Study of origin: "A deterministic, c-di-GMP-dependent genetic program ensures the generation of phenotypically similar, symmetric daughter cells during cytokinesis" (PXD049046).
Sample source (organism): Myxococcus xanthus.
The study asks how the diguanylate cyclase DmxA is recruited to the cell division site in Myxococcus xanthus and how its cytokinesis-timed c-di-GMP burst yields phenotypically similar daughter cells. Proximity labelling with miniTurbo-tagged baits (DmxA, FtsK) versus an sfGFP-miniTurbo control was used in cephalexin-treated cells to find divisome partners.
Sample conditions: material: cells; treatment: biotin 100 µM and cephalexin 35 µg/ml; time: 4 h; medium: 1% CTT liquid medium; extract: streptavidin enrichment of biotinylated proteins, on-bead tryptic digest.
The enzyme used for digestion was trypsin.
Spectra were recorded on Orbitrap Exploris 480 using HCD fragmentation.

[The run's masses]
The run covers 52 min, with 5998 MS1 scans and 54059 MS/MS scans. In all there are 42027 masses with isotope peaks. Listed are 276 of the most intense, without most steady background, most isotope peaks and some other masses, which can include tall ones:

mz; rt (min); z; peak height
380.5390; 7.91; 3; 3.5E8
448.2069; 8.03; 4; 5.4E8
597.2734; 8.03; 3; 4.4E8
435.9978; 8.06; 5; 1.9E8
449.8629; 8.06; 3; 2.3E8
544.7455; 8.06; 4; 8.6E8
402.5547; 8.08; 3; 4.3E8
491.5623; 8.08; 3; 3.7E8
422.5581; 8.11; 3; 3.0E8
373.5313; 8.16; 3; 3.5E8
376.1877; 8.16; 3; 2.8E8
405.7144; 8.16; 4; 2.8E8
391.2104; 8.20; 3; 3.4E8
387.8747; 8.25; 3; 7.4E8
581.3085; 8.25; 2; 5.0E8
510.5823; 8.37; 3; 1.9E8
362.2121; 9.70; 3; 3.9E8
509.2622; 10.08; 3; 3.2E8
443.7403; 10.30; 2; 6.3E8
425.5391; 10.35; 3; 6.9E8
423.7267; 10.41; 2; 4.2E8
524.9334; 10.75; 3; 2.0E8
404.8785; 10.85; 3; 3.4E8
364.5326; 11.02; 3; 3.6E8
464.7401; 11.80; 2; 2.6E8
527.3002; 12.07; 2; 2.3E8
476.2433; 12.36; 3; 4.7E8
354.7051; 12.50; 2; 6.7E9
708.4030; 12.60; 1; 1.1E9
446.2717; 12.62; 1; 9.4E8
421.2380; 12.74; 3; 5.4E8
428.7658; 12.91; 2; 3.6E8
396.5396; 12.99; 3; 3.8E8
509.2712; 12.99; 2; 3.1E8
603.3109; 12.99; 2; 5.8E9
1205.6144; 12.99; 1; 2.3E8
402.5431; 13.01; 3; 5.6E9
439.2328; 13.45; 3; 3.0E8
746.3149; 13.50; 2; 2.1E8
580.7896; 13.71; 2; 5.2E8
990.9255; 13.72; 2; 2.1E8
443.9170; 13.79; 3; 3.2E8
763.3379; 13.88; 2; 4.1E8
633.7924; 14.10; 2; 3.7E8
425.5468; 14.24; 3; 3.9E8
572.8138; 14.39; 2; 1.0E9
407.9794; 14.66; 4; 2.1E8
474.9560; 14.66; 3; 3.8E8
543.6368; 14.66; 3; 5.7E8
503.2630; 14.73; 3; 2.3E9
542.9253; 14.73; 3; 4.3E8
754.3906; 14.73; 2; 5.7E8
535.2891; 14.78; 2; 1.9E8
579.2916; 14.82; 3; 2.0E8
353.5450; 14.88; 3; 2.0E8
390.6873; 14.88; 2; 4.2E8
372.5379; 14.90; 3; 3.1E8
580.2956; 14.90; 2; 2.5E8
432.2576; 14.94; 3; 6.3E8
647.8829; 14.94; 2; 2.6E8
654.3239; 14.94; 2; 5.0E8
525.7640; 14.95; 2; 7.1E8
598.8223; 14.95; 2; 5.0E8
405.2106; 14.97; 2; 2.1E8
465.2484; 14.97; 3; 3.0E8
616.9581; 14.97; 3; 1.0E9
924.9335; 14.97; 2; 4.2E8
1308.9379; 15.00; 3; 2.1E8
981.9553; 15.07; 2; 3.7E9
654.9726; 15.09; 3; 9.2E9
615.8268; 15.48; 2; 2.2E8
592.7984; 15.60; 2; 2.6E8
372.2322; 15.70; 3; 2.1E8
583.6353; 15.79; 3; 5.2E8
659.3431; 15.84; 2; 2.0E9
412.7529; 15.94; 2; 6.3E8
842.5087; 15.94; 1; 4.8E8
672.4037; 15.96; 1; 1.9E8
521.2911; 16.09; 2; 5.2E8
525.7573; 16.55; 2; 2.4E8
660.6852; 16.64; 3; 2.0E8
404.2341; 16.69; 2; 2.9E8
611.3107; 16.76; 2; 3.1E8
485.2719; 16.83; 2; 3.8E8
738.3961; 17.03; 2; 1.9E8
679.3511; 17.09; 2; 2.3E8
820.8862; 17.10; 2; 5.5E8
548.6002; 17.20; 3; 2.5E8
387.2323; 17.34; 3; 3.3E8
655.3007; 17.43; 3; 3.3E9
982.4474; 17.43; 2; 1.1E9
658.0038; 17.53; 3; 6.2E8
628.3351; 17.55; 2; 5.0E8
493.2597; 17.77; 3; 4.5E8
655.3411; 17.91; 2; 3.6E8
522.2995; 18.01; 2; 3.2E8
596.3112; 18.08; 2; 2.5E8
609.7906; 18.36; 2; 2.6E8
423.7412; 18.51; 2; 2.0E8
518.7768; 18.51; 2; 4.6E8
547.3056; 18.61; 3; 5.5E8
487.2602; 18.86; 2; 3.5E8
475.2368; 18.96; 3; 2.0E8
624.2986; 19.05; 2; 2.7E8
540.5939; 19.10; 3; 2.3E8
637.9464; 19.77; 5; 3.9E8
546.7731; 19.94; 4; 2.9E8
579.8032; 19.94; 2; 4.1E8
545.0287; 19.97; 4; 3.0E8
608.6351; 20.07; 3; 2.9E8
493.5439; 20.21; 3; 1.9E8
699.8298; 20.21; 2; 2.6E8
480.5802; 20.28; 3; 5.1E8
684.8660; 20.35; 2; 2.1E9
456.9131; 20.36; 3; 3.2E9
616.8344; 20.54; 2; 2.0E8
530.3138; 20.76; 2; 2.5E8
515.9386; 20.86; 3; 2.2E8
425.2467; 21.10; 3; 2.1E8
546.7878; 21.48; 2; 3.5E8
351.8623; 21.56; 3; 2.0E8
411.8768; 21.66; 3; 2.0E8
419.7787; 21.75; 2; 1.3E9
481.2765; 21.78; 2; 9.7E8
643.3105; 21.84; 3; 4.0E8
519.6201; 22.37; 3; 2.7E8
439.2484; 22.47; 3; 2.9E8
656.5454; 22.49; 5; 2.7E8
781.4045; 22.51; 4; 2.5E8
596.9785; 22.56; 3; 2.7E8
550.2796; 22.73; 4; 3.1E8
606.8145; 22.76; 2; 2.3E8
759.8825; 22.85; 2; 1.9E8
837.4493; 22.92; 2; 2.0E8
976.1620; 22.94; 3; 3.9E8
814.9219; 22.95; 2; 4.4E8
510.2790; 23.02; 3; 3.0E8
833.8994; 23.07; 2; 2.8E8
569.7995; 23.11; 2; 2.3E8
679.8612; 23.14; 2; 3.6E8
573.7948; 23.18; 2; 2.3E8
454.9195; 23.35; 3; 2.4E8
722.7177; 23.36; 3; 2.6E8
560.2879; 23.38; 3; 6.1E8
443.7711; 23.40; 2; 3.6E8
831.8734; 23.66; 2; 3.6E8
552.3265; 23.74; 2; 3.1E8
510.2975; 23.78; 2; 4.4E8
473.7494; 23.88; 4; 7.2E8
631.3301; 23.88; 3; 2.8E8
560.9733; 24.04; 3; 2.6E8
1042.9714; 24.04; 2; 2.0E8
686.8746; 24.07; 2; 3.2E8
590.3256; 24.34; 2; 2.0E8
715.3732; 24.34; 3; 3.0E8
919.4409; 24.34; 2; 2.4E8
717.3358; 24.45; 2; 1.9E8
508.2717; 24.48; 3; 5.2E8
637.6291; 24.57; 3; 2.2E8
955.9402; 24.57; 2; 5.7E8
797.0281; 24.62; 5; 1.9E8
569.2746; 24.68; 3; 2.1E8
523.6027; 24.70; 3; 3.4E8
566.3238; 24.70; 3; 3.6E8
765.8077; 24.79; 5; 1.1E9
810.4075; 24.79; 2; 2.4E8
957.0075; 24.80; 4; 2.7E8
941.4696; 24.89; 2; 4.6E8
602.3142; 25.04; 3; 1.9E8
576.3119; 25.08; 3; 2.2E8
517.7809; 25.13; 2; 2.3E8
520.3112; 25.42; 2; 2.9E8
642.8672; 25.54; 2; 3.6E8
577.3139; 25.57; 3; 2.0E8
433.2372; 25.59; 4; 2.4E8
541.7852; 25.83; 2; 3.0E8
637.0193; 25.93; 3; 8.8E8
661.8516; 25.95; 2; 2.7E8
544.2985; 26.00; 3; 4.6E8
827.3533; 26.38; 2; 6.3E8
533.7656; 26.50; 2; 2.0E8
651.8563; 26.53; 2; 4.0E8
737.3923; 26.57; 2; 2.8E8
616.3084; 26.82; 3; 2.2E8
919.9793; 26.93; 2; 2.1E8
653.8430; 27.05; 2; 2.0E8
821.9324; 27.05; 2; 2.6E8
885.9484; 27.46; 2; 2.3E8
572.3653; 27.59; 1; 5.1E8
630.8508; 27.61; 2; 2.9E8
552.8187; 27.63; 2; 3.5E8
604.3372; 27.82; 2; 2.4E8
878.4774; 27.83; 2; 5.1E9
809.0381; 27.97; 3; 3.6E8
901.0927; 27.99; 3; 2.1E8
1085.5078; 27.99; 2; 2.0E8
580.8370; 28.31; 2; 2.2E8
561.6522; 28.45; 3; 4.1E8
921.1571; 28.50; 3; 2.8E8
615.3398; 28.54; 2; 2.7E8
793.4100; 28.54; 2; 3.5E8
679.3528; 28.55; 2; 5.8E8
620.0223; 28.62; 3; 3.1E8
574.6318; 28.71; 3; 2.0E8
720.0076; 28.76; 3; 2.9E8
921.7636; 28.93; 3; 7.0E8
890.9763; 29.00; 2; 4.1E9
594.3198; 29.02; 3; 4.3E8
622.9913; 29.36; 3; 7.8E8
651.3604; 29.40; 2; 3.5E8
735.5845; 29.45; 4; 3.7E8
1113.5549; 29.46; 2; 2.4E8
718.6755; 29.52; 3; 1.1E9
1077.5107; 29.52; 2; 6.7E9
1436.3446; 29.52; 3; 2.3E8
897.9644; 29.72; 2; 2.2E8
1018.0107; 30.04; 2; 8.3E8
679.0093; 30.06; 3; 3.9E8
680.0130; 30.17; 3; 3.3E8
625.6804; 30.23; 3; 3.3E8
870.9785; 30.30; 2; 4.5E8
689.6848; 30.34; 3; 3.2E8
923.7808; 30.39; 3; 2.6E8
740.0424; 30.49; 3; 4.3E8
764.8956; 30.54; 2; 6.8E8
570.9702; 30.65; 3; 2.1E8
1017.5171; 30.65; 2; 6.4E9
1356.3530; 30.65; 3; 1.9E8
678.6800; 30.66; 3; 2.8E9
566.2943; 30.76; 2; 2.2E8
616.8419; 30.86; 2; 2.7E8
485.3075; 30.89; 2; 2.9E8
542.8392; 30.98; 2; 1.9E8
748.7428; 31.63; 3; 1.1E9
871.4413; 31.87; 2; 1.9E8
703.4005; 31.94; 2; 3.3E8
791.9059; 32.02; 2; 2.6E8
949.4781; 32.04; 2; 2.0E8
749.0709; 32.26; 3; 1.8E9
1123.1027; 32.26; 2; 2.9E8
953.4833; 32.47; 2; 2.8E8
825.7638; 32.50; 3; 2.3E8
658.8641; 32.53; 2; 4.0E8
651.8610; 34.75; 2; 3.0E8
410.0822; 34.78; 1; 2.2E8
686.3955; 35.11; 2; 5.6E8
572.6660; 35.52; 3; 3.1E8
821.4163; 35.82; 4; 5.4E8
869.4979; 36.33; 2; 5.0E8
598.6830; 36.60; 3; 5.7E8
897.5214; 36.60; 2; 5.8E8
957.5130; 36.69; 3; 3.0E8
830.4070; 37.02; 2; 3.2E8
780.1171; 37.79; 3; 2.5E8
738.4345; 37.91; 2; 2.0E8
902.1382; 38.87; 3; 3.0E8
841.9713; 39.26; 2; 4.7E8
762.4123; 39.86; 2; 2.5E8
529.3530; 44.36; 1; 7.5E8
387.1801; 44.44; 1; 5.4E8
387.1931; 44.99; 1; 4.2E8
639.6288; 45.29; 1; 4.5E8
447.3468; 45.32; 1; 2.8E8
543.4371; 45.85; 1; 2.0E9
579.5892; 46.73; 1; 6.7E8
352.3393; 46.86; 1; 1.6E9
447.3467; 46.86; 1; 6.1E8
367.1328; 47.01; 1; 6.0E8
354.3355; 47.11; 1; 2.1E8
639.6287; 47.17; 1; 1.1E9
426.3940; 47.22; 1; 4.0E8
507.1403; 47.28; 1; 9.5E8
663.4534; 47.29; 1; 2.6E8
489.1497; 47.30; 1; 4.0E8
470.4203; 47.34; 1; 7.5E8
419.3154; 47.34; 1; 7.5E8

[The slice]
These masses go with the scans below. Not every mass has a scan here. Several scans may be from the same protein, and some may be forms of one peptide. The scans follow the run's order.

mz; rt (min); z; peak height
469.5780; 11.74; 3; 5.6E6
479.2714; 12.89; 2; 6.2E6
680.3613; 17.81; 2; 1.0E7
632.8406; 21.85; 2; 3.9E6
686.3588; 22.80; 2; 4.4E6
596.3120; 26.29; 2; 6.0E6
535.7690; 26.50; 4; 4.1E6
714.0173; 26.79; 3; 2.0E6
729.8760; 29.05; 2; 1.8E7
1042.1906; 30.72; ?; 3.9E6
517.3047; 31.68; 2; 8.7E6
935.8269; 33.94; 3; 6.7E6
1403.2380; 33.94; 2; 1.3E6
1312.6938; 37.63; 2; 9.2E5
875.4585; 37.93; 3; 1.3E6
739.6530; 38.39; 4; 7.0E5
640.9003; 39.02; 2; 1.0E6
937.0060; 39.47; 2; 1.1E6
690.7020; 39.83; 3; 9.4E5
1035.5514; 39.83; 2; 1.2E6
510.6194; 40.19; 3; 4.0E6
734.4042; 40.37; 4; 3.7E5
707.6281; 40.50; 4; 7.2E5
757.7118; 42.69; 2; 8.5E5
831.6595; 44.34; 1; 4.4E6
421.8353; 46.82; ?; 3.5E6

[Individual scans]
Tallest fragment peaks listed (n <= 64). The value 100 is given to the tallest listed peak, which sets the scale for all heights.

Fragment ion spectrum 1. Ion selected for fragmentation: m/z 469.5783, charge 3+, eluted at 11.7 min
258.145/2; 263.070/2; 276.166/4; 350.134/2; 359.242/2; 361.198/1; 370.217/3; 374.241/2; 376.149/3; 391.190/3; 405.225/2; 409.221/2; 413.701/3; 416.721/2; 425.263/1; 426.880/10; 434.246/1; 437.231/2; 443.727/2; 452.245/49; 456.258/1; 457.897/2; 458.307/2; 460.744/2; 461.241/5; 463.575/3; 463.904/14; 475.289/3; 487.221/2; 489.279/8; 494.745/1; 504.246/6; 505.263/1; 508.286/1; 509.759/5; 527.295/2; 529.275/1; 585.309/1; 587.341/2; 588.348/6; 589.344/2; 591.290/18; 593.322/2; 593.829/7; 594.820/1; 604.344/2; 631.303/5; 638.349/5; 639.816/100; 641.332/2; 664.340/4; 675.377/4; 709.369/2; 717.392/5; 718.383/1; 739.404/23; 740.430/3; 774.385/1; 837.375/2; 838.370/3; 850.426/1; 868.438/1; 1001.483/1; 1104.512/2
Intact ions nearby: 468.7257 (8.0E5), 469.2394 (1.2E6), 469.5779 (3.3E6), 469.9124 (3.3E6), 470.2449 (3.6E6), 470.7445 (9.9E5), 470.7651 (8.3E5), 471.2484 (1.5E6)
Call: KPYDC(+57.02)REVIAR, 99%
Peak annotations:
* 359.242 = y3
* 376.149 = internal PYD
* 426.880 = y10+++
* 443.727 = y7-NH3++
* 452.245 = y7++
* 458.307 = y4
* 463.575 = precursor-H2O+++
* 463.904 = precursor-NH3+++
* 487.221 = b4-NH3
* 504.246 = b4
* 509.759 = y8++
* 591.290 = y9++
* 631.303 = y10-NH3++
* 639.816 = y10++
* 1001.483 = y8-NH3

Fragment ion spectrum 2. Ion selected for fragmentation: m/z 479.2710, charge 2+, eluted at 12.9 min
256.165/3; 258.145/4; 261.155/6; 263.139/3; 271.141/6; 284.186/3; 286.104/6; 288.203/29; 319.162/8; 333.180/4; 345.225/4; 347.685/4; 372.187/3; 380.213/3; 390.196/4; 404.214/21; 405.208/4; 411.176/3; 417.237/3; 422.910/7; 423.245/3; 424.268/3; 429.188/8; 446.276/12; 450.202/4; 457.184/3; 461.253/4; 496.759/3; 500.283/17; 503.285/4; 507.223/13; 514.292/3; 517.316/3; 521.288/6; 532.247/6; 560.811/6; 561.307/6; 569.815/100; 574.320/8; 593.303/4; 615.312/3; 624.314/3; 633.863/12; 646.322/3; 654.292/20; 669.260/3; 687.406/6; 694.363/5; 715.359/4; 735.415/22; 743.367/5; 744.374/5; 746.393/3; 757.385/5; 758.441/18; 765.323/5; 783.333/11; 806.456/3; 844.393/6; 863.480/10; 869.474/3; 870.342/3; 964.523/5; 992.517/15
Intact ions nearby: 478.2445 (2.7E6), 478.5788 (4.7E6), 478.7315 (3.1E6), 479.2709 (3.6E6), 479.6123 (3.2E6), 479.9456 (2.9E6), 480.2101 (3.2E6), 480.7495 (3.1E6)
Call: AQALALENK, 90%
Peak annotations:
* 261.155 = y2
* 271.141 = b3
* 372.187 = y3-H2O
* 390.196 = y3
* 503.285 = y4
* 574.320 = y5
* 687.406 = y6
* 758.441 = y7
* 869.474 = y8-NH3
Probable second peptide in the scan: FDGHPDLR (2+, m/z 478.73): y2 288.203, b4 457.184, y4 500.283, b6 669.260, y6 694.363

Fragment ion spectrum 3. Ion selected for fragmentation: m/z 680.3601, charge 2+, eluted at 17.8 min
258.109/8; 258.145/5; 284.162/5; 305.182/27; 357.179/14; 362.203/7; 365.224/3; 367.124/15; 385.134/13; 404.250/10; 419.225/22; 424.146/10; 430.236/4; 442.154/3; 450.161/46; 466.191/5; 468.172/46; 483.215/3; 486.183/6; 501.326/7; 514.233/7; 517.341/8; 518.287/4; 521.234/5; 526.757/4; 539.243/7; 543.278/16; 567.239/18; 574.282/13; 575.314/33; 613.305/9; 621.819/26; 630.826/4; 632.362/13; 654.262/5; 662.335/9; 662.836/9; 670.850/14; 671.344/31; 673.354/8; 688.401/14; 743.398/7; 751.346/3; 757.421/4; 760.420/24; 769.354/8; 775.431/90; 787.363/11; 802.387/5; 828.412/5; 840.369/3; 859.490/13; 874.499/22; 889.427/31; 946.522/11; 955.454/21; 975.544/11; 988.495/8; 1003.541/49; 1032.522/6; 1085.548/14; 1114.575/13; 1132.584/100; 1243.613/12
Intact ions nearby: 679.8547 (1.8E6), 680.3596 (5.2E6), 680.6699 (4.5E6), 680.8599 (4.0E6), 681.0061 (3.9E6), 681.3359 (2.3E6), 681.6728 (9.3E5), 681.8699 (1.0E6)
Call: VQEGSVQDLVSAK, 99%
Peak annotations:
* 258.145 = internal VSA
* 305.182 = y3
* 357.179 = b3
* 404.250 = y4
* 483.215 = b5-H2O
* 621.819 = y12-H2O++
* 630.826 = y12++
* 632.362 = y6
* 743.398 = y7-NH3
* 760.420 = y7
* 859.490 = y8
* 946.522 = y9
* 1003.541 = y10
* 1114.575 = y11-H2O
* 1132.584 = y11
* 1243.613 = y12-NH3

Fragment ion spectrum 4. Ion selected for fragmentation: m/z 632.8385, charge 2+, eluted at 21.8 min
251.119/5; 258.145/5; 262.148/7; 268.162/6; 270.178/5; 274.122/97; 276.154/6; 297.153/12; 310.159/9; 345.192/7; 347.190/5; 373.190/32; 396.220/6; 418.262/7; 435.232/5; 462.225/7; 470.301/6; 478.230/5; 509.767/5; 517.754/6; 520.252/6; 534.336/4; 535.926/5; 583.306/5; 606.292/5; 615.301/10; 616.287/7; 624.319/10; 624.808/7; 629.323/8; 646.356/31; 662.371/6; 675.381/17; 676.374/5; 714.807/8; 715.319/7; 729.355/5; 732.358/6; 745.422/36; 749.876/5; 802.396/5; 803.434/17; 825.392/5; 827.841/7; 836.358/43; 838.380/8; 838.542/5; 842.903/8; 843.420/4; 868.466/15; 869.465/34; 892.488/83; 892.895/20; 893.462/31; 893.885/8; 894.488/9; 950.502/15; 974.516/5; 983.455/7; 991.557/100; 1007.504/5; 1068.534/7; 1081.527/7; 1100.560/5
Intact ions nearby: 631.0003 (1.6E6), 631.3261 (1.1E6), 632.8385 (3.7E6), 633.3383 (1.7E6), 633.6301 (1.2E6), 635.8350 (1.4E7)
Call: C(+57.02)IVFVNNSAIK, 99%
Peak annotations:
* 258.145 = y5-NH3++
* 274.122 = b2
* 345.192 = a3
* 373.190 = b3
* 418.262 = y4
* 520.252 = b4
* 624.319 = precursor-NH3++
* 629.323 = y6-NH3
* 646.356 = y6
* 745.422 = y7
* 892.488 = y8
* 991.557 = y9
* 1100.560 = b10-H2O

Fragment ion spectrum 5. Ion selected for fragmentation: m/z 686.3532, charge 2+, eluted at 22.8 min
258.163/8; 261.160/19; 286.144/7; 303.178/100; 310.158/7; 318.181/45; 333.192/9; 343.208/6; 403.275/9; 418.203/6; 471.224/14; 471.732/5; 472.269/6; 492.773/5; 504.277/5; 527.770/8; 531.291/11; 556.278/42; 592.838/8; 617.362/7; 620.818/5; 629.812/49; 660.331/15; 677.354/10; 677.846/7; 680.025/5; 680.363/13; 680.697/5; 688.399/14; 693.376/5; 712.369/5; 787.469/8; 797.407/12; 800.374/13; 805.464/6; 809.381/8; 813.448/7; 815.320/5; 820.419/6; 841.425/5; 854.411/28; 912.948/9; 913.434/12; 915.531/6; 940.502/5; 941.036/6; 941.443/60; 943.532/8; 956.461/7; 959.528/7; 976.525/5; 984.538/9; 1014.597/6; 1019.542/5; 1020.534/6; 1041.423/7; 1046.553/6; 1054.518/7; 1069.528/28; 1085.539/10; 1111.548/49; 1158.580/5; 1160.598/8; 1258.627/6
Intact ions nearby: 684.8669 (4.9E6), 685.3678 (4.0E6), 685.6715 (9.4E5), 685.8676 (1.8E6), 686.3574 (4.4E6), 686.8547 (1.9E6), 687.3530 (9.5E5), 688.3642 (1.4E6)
Call: IFGLSGHELDQR, 99%
Peak annotations:
* 261.160 = b2
* 303.178 = y2
* 318.181 = b3
* 418.203 = y3
* 471.224 = y8++
* 527.770 = y9++
* 531.291 = y4
* 556.278 = y10++
* 629.812 = y11++
* 660.331 = y5
* 677.354 = precursor-H2O++
* 677.846 = precursor-NH3++
* 712.369 = b7
* 841.425 = b8
* 854.411 = y7
* 941.443 = y8
* 1054.518 = y9
* 1069.528 = b10
* 1111.548 = y10
* 1258.627 = y11
Probable second peptide in the scan: THESDTGSPEVQVALLSER (3+, m/z 685.67): y4 504.277, y5 617.362, y6 688.399, y7 787.469, b8 815.320, y8 915.531, y9 1014.597

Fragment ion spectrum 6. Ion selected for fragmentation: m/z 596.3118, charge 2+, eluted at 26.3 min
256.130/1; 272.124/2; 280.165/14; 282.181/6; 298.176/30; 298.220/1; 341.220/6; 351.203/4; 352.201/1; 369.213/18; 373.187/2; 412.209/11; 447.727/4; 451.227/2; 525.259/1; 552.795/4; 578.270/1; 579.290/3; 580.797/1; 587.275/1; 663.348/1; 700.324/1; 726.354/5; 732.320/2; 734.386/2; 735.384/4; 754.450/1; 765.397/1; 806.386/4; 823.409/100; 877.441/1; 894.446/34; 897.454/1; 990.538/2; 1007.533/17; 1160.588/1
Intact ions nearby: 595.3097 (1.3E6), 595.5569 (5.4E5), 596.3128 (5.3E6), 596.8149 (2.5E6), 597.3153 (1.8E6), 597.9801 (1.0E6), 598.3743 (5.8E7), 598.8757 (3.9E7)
Call: SPLAPFQFER, 99%
Peak annotations:
* 280.165 = b3-H2O
* 282.181 = internal PLA
* 298.176 = b3
* 341.220 = a4
* 351.203 = b4-H2O
* 369.213 = b4
* 373.187 = internal PFQ
* 412.209 = y6++
* 447.727 = y7++
* 451.227 = y3
* 552.795 = y9++
* 579.290 = y4
* 726.354 = y5
* 806.386 = y6-NH3
* 823.409 = y6
* 894.446 = y7
* 1007.533 = y8

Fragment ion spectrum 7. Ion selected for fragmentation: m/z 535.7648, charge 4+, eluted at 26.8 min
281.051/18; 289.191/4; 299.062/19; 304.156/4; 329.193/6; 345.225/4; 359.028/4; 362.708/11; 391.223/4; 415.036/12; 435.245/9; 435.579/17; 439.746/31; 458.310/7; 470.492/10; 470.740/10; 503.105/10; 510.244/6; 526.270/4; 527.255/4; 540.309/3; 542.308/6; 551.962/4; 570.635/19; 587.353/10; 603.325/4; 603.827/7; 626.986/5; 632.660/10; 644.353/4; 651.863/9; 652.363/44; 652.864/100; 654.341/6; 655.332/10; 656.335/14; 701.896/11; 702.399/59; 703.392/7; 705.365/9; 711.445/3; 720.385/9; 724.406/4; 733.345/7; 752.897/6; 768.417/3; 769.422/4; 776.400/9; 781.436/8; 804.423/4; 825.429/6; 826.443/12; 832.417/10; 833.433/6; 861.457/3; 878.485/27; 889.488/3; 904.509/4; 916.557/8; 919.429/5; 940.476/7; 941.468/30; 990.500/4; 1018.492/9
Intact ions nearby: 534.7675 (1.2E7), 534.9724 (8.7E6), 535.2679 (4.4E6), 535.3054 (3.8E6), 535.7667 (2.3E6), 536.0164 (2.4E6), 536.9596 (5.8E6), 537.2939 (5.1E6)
Call: DEWGGSRFPMVPGHEIIGR, 99%
Peak annotations:
* 345.225 = y3
* 362.708 = y6++
* 391.223 = y7++
* 439.746 = y8++
* 458.310 = y4
* 570.635 = y16+++
* 587.353 = y5
* 603.325 = y11++
* 632.660 = y17+++
* 724.406 = y6
* 781.436 = y7
* 861.457 = y8-NH3
* 878.485 = y8

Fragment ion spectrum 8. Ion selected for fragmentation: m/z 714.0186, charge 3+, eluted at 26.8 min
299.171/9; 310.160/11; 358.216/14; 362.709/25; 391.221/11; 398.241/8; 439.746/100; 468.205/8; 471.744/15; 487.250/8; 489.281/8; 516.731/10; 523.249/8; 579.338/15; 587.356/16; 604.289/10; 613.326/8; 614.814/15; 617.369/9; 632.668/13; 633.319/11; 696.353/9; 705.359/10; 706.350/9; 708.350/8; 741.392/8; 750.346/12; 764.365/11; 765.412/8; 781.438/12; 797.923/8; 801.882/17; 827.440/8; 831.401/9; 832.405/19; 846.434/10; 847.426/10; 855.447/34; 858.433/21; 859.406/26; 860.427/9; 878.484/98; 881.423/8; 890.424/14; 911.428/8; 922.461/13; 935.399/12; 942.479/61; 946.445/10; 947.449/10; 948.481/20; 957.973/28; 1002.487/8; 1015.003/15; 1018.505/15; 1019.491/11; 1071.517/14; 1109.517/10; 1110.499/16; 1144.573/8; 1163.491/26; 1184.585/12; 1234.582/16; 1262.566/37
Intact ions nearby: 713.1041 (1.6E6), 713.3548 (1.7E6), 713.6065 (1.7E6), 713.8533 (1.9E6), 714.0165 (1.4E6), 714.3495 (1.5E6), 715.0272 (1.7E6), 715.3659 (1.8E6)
The same neutral mass as scan 7, at another charge and at about the same time. Recurring here: scan 7's y5, y6++, y7, y7++, y8 and y8++.
Call: DEWGGSRFPMVPGHEIIGR, 99%
Peak annotations:
* 362.709 = y6++
* 391.221 = y7++
* 439.746 = y8++
* 468.205 = b8++
* 489.281 = y9++
* 516.731 = b9++
* 587.356 = y5
* 708.350 = precursor-NH3+++
* 781.438 = y7
* 846.434 = y16-H2O++
* 855.447 = y16++
* 878.484 = y8
* 935.399 = b8
* 946.445 = b17-NH3++
* 948.481 = y17++
* 1163.491 = b10
* 1262.566 = b11

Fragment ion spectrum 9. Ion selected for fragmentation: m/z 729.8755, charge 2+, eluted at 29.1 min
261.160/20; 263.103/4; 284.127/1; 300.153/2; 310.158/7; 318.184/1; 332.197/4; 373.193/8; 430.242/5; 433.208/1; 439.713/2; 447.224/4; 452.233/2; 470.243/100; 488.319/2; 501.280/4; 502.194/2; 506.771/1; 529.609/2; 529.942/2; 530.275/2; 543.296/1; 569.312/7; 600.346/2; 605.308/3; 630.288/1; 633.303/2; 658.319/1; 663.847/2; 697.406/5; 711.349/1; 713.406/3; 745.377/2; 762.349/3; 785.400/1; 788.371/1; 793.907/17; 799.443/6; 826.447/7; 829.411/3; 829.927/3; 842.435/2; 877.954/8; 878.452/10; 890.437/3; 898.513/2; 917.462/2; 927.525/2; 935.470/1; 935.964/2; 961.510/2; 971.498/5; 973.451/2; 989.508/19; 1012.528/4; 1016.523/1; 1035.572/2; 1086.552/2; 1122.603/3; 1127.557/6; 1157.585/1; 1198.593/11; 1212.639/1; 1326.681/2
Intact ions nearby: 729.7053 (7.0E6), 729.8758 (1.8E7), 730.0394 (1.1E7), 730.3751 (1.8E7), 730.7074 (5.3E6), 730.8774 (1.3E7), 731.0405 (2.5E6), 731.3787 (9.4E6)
Call: not identified

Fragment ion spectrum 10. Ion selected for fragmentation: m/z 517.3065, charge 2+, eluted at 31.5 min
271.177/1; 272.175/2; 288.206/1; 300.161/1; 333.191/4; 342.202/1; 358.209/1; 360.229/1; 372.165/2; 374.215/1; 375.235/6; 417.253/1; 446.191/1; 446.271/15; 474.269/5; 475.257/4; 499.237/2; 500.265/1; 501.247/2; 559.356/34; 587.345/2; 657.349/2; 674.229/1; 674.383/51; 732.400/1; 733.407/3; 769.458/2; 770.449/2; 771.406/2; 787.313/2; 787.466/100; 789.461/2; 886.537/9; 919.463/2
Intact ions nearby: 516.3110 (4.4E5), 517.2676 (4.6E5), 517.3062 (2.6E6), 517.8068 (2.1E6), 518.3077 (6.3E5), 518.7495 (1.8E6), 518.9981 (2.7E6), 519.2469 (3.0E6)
Call: FVIDLASLR, 99%
Peak annotations:
* 271.177 = y2-NH3
* 288.206 = y2
* 342.202 = internal IDL
* 358.209 = y3-NH3
* 360.229 = b3
* 375.235 = y3
* 446.271 = y4
* 475.257 = b4
* 559.356 = y5
* 674.383 = y6
* 769.458 = y7-H2O
* 787.466 = y7
* 886.537 = y8

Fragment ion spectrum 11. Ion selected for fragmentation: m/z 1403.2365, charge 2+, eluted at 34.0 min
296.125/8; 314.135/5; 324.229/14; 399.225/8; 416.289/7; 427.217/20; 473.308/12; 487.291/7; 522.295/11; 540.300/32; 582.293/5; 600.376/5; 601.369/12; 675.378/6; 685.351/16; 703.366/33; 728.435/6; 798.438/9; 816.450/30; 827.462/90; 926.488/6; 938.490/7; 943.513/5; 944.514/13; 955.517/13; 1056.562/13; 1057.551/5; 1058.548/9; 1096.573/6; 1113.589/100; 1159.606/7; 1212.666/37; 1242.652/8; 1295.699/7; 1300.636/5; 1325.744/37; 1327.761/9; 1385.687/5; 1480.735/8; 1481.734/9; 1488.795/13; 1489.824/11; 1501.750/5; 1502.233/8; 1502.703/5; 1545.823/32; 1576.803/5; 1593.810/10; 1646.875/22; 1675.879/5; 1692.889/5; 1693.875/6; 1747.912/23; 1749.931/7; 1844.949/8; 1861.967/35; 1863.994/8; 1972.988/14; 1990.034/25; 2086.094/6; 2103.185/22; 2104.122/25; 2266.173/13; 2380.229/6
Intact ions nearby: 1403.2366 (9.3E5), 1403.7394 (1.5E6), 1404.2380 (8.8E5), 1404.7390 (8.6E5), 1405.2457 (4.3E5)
Call: DTPILYLQNTTGYLVGTQPEQGGIVK, 99%
Peak annotations:
* 296.125 = b3-H2O
* 314.135 = b3
* 324.229 = internal PIL
* 399.225 = a4
* 416.289 = y4
* 427.217 = b4
* 473.308 = y5
* 487.291 = internal PILY
* 522.295 = b5-H2O
* 540.300 = b5
* 582.293 = internal PEQGGI
* 600.376 = internal PILYL
* 601.369 = y6
* 685.351 = b6-H2O
* 703.366 = b6
* 728.435 = internal PILYLQ
* 798.438 = b7-H2O
* 816.450 = b7
* 827.462 = y8
* 926.488 = b8-H2O
* 938.490 = y9-NH3
* 944.514 = b8
* 955.517 = y9
* 1056.562 = y10
* 1058.548 = b9
* 1096.573 = y11-NH3
* 1113.589 = y11
* 1159.606 = b10
* 1212.666 = y12
* 1242.652 = b11-H2O
* 1300.636 = b12-NH3
* 1325.744 = y13
* 1480.735 = b13
* 1481.734 = b13 isotope
* 1488.795 = y14
* 1545.823 = y15
* 1576.803 = b14-NH3
* 1593.810 = b14
* 1646.875 = y16
* 1675.879 = b15-NH3
* 1692.889 = b15
* 1747.912 = y17
* 1749.931 = b16
* 1844.949 = y18-NH3
* 1861.967 = y18
* 1972.988 = y19-NH3
* 1990.034 = y19
* 2086.094 = y20-NH3
* 2266.173 = y21

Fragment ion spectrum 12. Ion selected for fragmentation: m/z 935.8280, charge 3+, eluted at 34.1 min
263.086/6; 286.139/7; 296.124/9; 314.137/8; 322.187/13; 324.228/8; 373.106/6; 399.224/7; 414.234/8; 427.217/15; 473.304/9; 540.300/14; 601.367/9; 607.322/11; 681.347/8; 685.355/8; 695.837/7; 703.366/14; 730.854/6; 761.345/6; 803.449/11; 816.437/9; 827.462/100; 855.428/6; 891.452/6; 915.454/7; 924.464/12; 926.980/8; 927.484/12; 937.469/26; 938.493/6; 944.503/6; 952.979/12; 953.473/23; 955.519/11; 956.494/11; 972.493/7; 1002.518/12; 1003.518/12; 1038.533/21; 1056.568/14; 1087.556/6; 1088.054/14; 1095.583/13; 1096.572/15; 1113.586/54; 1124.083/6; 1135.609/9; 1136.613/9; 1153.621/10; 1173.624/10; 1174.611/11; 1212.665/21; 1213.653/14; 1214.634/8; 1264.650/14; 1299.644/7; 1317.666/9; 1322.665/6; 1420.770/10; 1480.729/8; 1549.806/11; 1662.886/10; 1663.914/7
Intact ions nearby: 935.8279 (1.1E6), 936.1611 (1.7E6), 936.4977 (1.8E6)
Same neutral mass as scan 11, at another charge and at about the same time. The peaks in common include scan 11's b13, y5, y6, y8, y9, y10, y11 and y12.
Call: DTPILYLQNTTGYLVGTQPEQGGIVK, 99%
Peak annotations:
* 286.139 = a3
* 296.124 = b3-H2O
* 314.137 = b3
* 324.228 = internal PIL
* 399.224 = a4
* 414.234 = y8++
* 427.217 = b4
* 473.304 = y5
* 540.300 = b5
* 601.367 = y6
* 685.355 = b6-H2O
* 703.366 = b6
* 827.462 = y8
* 927.484 = b8-NH3
* 938.493 = y9-NH3
* 944.503 = b8
* 955.519 = y9
* 1056.568 = y10
* 1095.583 = y11-H2O
* 1096.572 = y11-NH3
* 1113.586 = y11
* 1212.665 = y12
* 1299.644 = b12-H2O
* 1317.666 = b12
* 1480.729 = b13

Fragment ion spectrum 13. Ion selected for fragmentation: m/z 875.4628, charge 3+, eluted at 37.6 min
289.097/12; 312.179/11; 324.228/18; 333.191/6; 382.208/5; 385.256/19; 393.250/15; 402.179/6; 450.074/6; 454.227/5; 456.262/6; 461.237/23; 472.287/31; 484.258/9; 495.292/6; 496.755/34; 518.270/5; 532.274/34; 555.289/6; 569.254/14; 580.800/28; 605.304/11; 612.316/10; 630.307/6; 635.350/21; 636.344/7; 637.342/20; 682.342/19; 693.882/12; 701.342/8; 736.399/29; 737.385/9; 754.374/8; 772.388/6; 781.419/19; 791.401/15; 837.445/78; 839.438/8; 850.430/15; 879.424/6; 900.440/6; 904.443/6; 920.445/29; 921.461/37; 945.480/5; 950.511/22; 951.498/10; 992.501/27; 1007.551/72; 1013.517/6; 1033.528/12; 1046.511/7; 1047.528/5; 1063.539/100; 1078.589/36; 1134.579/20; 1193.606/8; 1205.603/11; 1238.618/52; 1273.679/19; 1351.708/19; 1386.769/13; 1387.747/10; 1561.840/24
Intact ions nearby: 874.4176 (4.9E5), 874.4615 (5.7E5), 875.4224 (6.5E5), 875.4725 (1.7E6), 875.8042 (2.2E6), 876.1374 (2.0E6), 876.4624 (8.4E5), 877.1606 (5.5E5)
Call: IPENLDPAAAAPLLC(+57.02)AGITTYSPLR, 95%
Peak annotations:
* 289.097 = internal C(+57.02)AG
* 324.228 = internal PLL
* 382.208 = internal PAAAA
* 385.256 = y3
* 402.179 = internal LC(+57.02)AG
* 454.227 = b4
* 461.237 = internal YSPL
* 472.287 = y4
* 484.258 = internal PLLC(+57.02)
* 569.254 = internal PENLD
* 612.316 = internal PLLC(+57.02)AG
* 635.350 = y5
* 682.342 = b6
* 736.399 = y6
* 781.419 = y14++
* 837.445 = y7
* 850.430 = b8
* 904.443 = b9-NH3
* 921.461 = b9
* 992.501 = b10
* 1007.551 = y9
* 1046.511 = b11-NH3
* 1063.539 = b11
* 1078.589 = y10
* 1134.579 = y22-NH3++
* 1238.618 = y11
* 1273.679 = b13
* 1351.708 = y12
* 1386.769 = b14
* 1561.840 = y14
Probable second peptide in the scan: TISEQAAAQLGYDAATIESVSNAWK (3+, m/z 875.44): y2 333.191, y4 518.270, y5 605.304, b6 630.307, b7 701.342, b8 772.388, y7 791.401, b9 900.440, y8 920.445, y9 1033.528

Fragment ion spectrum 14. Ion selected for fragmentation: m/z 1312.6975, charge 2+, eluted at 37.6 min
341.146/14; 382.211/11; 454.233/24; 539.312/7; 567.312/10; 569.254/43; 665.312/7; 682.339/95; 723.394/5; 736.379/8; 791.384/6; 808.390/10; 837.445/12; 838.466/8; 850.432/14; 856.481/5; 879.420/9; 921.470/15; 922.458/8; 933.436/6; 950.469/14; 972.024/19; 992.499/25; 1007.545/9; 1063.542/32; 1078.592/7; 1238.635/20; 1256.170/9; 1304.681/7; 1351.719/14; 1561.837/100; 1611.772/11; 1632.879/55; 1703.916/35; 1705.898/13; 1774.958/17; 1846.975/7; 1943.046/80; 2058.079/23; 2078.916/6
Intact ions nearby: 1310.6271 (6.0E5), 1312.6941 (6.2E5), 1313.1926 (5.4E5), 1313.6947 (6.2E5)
Same neutral mass as scan 13, at another charge and at about the same time. The peaks in common include that scan's b10, b11, y7, y9, y10, y11, y12 and y14.
Call: IPENLDPAAAAPLLC(+57.02)AGITTYSPLR, 99%
Peak annotations:
* 341.146 = internal PEN
* 382.211 = internal PAAAA
* 454.233 = b4
* 567.312 = b5
* 569.254 = internal PENLD
* 665.312 = b6-NH3
* 682.339 = b6
* 837.445 = y7
* 850.432 = b8
* 921.470 = b9
* 972.024 = y19++
* 992.499 = b10
* 1007.545 = y9
* 1063.542 = b11
* 1078.592 = y10
* 1238.635 = y11
* 1256.170 = y24++
* 1351.719 = y12
* 1561.837 = y14
* 1632.879 = y15
* 1703.916 = y16
* 1774.958 = y17
* 1943.046 = y19
* 2058.079 = y20

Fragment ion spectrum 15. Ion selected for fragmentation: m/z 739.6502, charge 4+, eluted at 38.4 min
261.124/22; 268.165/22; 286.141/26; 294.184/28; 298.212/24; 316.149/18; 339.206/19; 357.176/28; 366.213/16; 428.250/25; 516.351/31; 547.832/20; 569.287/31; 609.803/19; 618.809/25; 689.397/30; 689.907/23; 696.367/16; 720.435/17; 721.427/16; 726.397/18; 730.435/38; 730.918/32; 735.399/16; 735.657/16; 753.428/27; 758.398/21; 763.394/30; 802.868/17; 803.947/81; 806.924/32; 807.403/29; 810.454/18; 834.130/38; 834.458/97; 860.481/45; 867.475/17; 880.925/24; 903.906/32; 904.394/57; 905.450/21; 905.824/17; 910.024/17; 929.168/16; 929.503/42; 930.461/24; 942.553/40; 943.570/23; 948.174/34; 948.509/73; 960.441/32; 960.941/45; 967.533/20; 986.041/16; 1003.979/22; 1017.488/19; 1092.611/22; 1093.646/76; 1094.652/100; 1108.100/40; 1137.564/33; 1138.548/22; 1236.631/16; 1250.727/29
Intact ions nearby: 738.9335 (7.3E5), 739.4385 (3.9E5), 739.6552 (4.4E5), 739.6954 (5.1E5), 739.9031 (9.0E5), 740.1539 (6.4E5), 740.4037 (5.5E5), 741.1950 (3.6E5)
Call: none found

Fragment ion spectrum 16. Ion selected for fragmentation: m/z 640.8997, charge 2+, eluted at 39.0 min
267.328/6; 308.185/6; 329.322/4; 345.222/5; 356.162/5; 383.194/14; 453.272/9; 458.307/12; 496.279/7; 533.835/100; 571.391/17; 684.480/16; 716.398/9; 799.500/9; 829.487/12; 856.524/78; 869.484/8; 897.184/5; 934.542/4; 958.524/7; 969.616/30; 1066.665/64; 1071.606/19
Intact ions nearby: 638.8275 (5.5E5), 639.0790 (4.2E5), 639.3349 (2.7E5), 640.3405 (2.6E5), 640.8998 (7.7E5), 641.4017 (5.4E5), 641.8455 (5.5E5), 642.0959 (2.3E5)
Call: TIPLGDLLLLGR, 99%
Peak annotations:
* 345.222 = y3
* 383.194 = internal PLGD
* 458.307 = y4
* 496.279 = internal PLGDL
* 533.835 = y10++
* 571.391 = y5
* 684.480 = y6
* 799.500 = y7
* 856.524 = y8
* 969.616 = y9
* 1066.665 = y10

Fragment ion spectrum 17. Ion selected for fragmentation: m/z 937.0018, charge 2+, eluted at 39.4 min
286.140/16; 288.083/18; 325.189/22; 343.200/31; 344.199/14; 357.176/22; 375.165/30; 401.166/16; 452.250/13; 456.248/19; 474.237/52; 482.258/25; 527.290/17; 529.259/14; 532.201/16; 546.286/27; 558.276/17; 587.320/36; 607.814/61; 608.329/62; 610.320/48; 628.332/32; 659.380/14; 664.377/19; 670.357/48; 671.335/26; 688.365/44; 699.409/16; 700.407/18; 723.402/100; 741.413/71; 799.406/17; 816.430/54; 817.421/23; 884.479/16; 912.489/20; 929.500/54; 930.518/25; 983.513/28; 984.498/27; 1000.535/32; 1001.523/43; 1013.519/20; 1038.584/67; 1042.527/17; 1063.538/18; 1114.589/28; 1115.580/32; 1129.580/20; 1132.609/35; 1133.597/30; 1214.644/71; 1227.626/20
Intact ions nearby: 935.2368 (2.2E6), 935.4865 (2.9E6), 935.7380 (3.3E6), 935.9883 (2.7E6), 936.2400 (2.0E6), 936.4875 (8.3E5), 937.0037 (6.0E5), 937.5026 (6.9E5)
Call: LGADVATLPYNVITQLAN, 99%
Peak annotations:
* 286.140 = internal ADV
* 325.189 = internal ITQ-H2O
* 343.200 = internal ITQ
* 357.176 = b4
* 375.165 = internal PYN
* 456.248 = b5
* 474.237 = internal PYNV
* 527.290 = b6
* 529.259 = y5-NH3
* 546.286 = y5
* 587.320 = internal PYNVI
* 610.320 = b7-H2O
* 628.332 = b7
* 659.380 = y6
* 688.365 = internal PYNVIT
* 723.402 = b8-H2O
* 741.413 = b8
* 983.513 = b10-H2O
* 1001.523 = b10
* 1114.589 = y10-H2O
* 1115.580 = b11
* 1132.609 = y10
* 1214.644 = b12

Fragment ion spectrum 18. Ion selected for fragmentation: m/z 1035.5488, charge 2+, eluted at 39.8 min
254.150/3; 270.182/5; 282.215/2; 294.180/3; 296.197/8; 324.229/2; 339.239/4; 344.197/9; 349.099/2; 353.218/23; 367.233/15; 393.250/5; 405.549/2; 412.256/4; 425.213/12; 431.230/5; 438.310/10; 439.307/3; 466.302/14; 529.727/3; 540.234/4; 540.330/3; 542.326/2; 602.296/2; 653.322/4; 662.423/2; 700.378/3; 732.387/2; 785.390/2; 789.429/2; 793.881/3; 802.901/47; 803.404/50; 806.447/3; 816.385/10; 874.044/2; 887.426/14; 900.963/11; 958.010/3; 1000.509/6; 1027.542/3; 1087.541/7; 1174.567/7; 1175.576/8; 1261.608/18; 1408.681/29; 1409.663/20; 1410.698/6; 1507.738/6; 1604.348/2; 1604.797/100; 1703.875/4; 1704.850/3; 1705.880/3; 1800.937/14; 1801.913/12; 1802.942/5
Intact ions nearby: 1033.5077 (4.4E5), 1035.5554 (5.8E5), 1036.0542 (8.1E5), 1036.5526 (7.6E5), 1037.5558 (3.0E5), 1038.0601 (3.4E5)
Call: VGIPVPVFSSSLAYLDSYR, 99%
Peak annotations:
* 270.182 = b3
* 294.180 = internal PVP
* 296.197 = internal VPV
* 339.239 = a4
* 344.197 = internal PVF
* 367.233 = b4
* 393.250 = internal PVPV
* 425.213 = y3
* 431.230 = internal PVFS
* 438.310 = a5
* 466.302 = b5
* 540.234 = y4
* 653.322 = y5
* 662.423 = b7
* 802.901 = y14++
* 803.404 = y14++ isotope
* 816.385 = y6
* 887.426 = y7
* 900.963 = y16++
* 1000.509 = y8
* 1087.541 = y9
* 1174.567 = y10
* 1175.576 = y10 isotope
* 1261.608 = y11
* 1408.681 = y12
* 1507.738 = y13
* 1604.797 = y14
* 1703.875 = y15
* 1800.937 = y16

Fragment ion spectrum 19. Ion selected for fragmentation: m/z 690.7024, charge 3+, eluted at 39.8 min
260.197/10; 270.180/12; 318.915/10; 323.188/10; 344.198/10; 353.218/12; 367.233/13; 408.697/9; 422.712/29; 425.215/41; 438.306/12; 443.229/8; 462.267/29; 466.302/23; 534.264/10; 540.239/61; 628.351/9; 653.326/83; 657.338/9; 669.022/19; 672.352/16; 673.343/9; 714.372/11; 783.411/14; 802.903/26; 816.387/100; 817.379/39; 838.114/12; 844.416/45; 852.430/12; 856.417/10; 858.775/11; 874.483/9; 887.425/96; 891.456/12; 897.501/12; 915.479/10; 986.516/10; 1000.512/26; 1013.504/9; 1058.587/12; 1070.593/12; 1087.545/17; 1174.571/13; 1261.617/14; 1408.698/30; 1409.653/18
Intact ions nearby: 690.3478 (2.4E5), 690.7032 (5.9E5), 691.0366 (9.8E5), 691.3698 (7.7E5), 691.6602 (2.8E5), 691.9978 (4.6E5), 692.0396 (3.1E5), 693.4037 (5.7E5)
Same neutral mass as scan 18, at another charge and at about the same time. The peaks in common include scan 18's y6, y7, y8, y9, y10, y11, y12 and y14++.
Call: VGIPVPVFSSSLAYLDSYR, 99%
Peak annotations:
* 270.180 = b3
* 344.198 = internal PVF
* 367.233 = b4
* 408.697 = y6++
* 425.215 = y3
* 438.306 = a5
* 466.302 = b5
* 540.239 = y4
* 653.326 = y5
* 802.903 = y14++
* 816.387 = y6
* 852.430 = y15++
* 887.425 = y7
* 1000.512 = y8
* 1070.593 = b11
* 1087.545 = y9
* 1174.571 = y10
* 1261.617 = y11
* 1408.698 = y12

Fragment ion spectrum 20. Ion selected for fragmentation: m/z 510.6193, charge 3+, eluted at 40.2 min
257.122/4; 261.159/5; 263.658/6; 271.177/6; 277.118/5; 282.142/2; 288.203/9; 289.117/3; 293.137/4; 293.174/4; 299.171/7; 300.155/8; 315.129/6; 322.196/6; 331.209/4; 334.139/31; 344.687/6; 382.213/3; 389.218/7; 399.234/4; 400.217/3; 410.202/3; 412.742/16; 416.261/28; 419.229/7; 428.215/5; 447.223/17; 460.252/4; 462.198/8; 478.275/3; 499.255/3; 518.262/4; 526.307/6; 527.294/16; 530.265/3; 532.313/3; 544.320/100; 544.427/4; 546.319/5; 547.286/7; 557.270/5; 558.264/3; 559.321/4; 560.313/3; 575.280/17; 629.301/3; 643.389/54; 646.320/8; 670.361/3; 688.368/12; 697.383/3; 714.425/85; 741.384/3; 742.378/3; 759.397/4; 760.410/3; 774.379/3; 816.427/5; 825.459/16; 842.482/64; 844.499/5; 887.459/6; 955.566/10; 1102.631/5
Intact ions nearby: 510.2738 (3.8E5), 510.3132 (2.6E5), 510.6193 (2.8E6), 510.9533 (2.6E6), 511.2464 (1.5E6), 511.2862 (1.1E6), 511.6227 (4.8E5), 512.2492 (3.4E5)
Call: M(+15.99)TNVLILGAGGQIAR, 80%; or M(+15.99)TNVLILGAGQGIAR, 10%
The order of two neighbouring residues is in doubt.
Peak annotations for the first candidate:
* 299.171 = internal GQI
* 462.198 = b4
* 527.294 = y5-NH3
* 544.320 = y5
* 547.286 = a5
* 557.270 = b5-H2O
* 558.264 = b5-NH3
* 575.280 = b5
* 670.361 = b6-H2O
* 688.368 = b6
* 825.459 = y9-NH3
* 842.482 = y9
* 955.566 = y10

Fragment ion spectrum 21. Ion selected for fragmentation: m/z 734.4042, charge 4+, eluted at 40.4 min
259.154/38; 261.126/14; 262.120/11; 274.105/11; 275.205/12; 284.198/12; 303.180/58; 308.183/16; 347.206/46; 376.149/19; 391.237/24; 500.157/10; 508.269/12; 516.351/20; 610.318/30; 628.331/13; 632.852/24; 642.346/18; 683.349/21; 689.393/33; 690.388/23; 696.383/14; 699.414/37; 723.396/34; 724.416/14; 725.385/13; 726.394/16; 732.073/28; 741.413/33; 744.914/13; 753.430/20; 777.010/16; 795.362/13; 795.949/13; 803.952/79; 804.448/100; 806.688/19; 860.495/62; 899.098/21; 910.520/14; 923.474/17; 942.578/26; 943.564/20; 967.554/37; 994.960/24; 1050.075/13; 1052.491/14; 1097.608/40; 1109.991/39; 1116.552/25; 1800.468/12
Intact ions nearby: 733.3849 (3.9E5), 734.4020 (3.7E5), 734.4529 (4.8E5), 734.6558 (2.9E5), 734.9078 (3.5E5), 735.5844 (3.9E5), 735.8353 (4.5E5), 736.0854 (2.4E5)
Call: LGADVATLPYN(+0.98)VITQLANHPLTDAGIKK, 85%
Peak annotations:
* 261.126 = internal PY
* 275.205 = y2
* 376.149 = internal PYN(+0.98)
* 516.351 = y5
* 610.318 = b7-H2O
* 628.331 = b7
* 632.852 = y12++
* 689.393 = y13++
* 723.396 = b8-H2O
* 732.073 = y20+++
* 741.413 = b8
* 744.914 = y14-NH3++
* 753.430 = y14++
* 803.952 = y15++
* 804.448 = y15++ isotope
* 860.495 = y16++
* 942.578 = y9
* 967.554 = y18++
* 1097.608 = y20++
* 1116.552 = b11

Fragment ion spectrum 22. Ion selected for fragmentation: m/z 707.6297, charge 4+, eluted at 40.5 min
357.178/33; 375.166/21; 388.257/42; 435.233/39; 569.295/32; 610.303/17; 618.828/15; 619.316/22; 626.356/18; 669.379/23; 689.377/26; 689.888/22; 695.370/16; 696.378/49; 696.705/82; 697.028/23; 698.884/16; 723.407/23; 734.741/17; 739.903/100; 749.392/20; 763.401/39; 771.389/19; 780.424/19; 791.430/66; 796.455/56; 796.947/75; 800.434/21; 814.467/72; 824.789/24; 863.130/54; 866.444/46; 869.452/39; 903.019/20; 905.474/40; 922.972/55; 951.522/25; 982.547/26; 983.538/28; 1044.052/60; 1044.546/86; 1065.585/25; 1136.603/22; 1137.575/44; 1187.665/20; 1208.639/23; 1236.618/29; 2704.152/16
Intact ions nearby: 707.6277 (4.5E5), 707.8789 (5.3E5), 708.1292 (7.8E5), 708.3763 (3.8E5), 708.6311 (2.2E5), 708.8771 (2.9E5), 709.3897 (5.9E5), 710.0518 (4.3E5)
Call: no peptide assigned

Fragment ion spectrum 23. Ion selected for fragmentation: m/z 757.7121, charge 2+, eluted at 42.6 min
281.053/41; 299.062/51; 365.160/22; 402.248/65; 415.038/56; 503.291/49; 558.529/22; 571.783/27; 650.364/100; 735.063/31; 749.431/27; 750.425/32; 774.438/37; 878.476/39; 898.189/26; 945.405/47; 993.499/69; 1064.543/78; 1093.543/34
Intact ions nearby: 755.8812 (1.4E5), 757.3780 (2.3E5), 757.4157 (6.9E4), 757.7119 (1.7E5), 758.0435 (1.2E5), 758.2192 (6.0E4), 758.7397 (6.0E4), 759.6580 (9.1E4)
Call: not identified
Some peaks fit a peptide that may have been co-isolated: EATSEVDTFLIADEVFTGLGR (3+, m/z 757.38): y4 402.248, y5 503.291, y6 650.364, y7 749.431, y8 878.476, y9 993.499, y10 1064.543

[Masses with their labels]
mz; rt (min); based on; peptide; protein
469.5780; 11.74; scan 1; KPYDC(+57.02)REVIAR; accB
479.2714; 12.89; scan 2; AQALALENK; accB
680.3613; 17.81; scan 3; VQEGSVQDLVSAK; pilH
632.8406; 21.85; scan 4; C(+57.02)IVFVNNSAIK; accB
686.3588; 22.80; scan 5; IFGLSGHELDQR; pilH
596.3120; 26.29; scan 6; SPLAPFQFER; Alcohol dehydrogenase (Q8KRC3)
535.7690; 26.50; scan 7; DEWGGSRFPMVPGHEIIGR; Alcohol dehydrogenase (Q8KRC3)
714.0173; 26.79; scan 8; DEWGGSRFPMVPGHEIIGR; Alcohol dehydrogenase (Q8KRC3)
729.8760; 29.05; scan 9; no label; -
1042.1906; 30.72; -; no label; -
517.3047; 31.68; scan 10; FVIDLASLR; Alcohol dehydrogenase (Q8KRC3)
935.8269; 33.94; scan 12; DTPILYLQNTTGYLVGTQPEQGGIVK; accB
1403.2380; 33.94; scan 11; DTPILYLQNTTGYLVGTQPEQGGIVK; accB
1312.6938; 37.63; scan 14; IPENLDPAAAAPLLC(+57.02)AGITTYSPLR; Alcohol dehydrogenase (Q8KRC3)
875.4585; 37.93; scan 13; IPENLDPAAAAPLLC(+57.02)AGITTYSPLR; Alcohol dehydrogenase (Q8KRC3)
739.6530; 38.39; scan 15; no label; -
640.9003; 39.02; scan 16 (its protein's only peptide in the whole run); TIPLGDLLLLGR; rnc (rests on one peptide)
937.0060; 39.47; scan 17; LGADVATLPYNVITQLAN; tal
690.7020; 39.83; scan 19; VGIPVPVFSSSLAYLDSYR; gnd
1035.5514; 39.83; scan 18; VGIPVPVFSSSLAYLDSYR; gnd
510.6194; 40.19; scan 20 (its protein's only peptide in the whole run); M(+15.99)TNVLILGAGGQIAR (uncertain); SDR family oxidoreductase (A0A7Y4IQM7), if the peptide is right (rests on one peptide)
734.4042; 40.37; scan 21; LGADVATLPYN(+0.98)VITQLANHPLTDAGIKK; tal
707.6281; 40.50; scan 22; no label; -
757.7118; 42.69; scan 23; no label; -
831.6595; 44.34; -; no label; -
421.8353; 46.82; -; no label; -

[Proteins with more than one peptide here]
- Scans 1, 2, 4, 11 and 12: 4 peptides of Acetyl-CoA carboxylase carboxyltransferase (accB, Q9FAF6). These scans cover residues 105-115, 130-138, 299-309 and 367-392 of its 538 residues.
- Scans 3 and 5: 2 peptides of PilH (pilH, O30385). These scans cover residues 117-128 and 227-239 of its 326 residues.
- Scans 6, 7, 8, 10, 13 and 14: 4 peptides of Alcohol dehydrogenase (Q8KRC3). These scans cover residues 14-23, 50-68, 145-169 and 340-348 of its 349 residues.
- Scans 17 and 21: 2 peptides of Probable transaldolase (tal, Q1CZW4). These scans cover residues 178-205 of its 223 residues.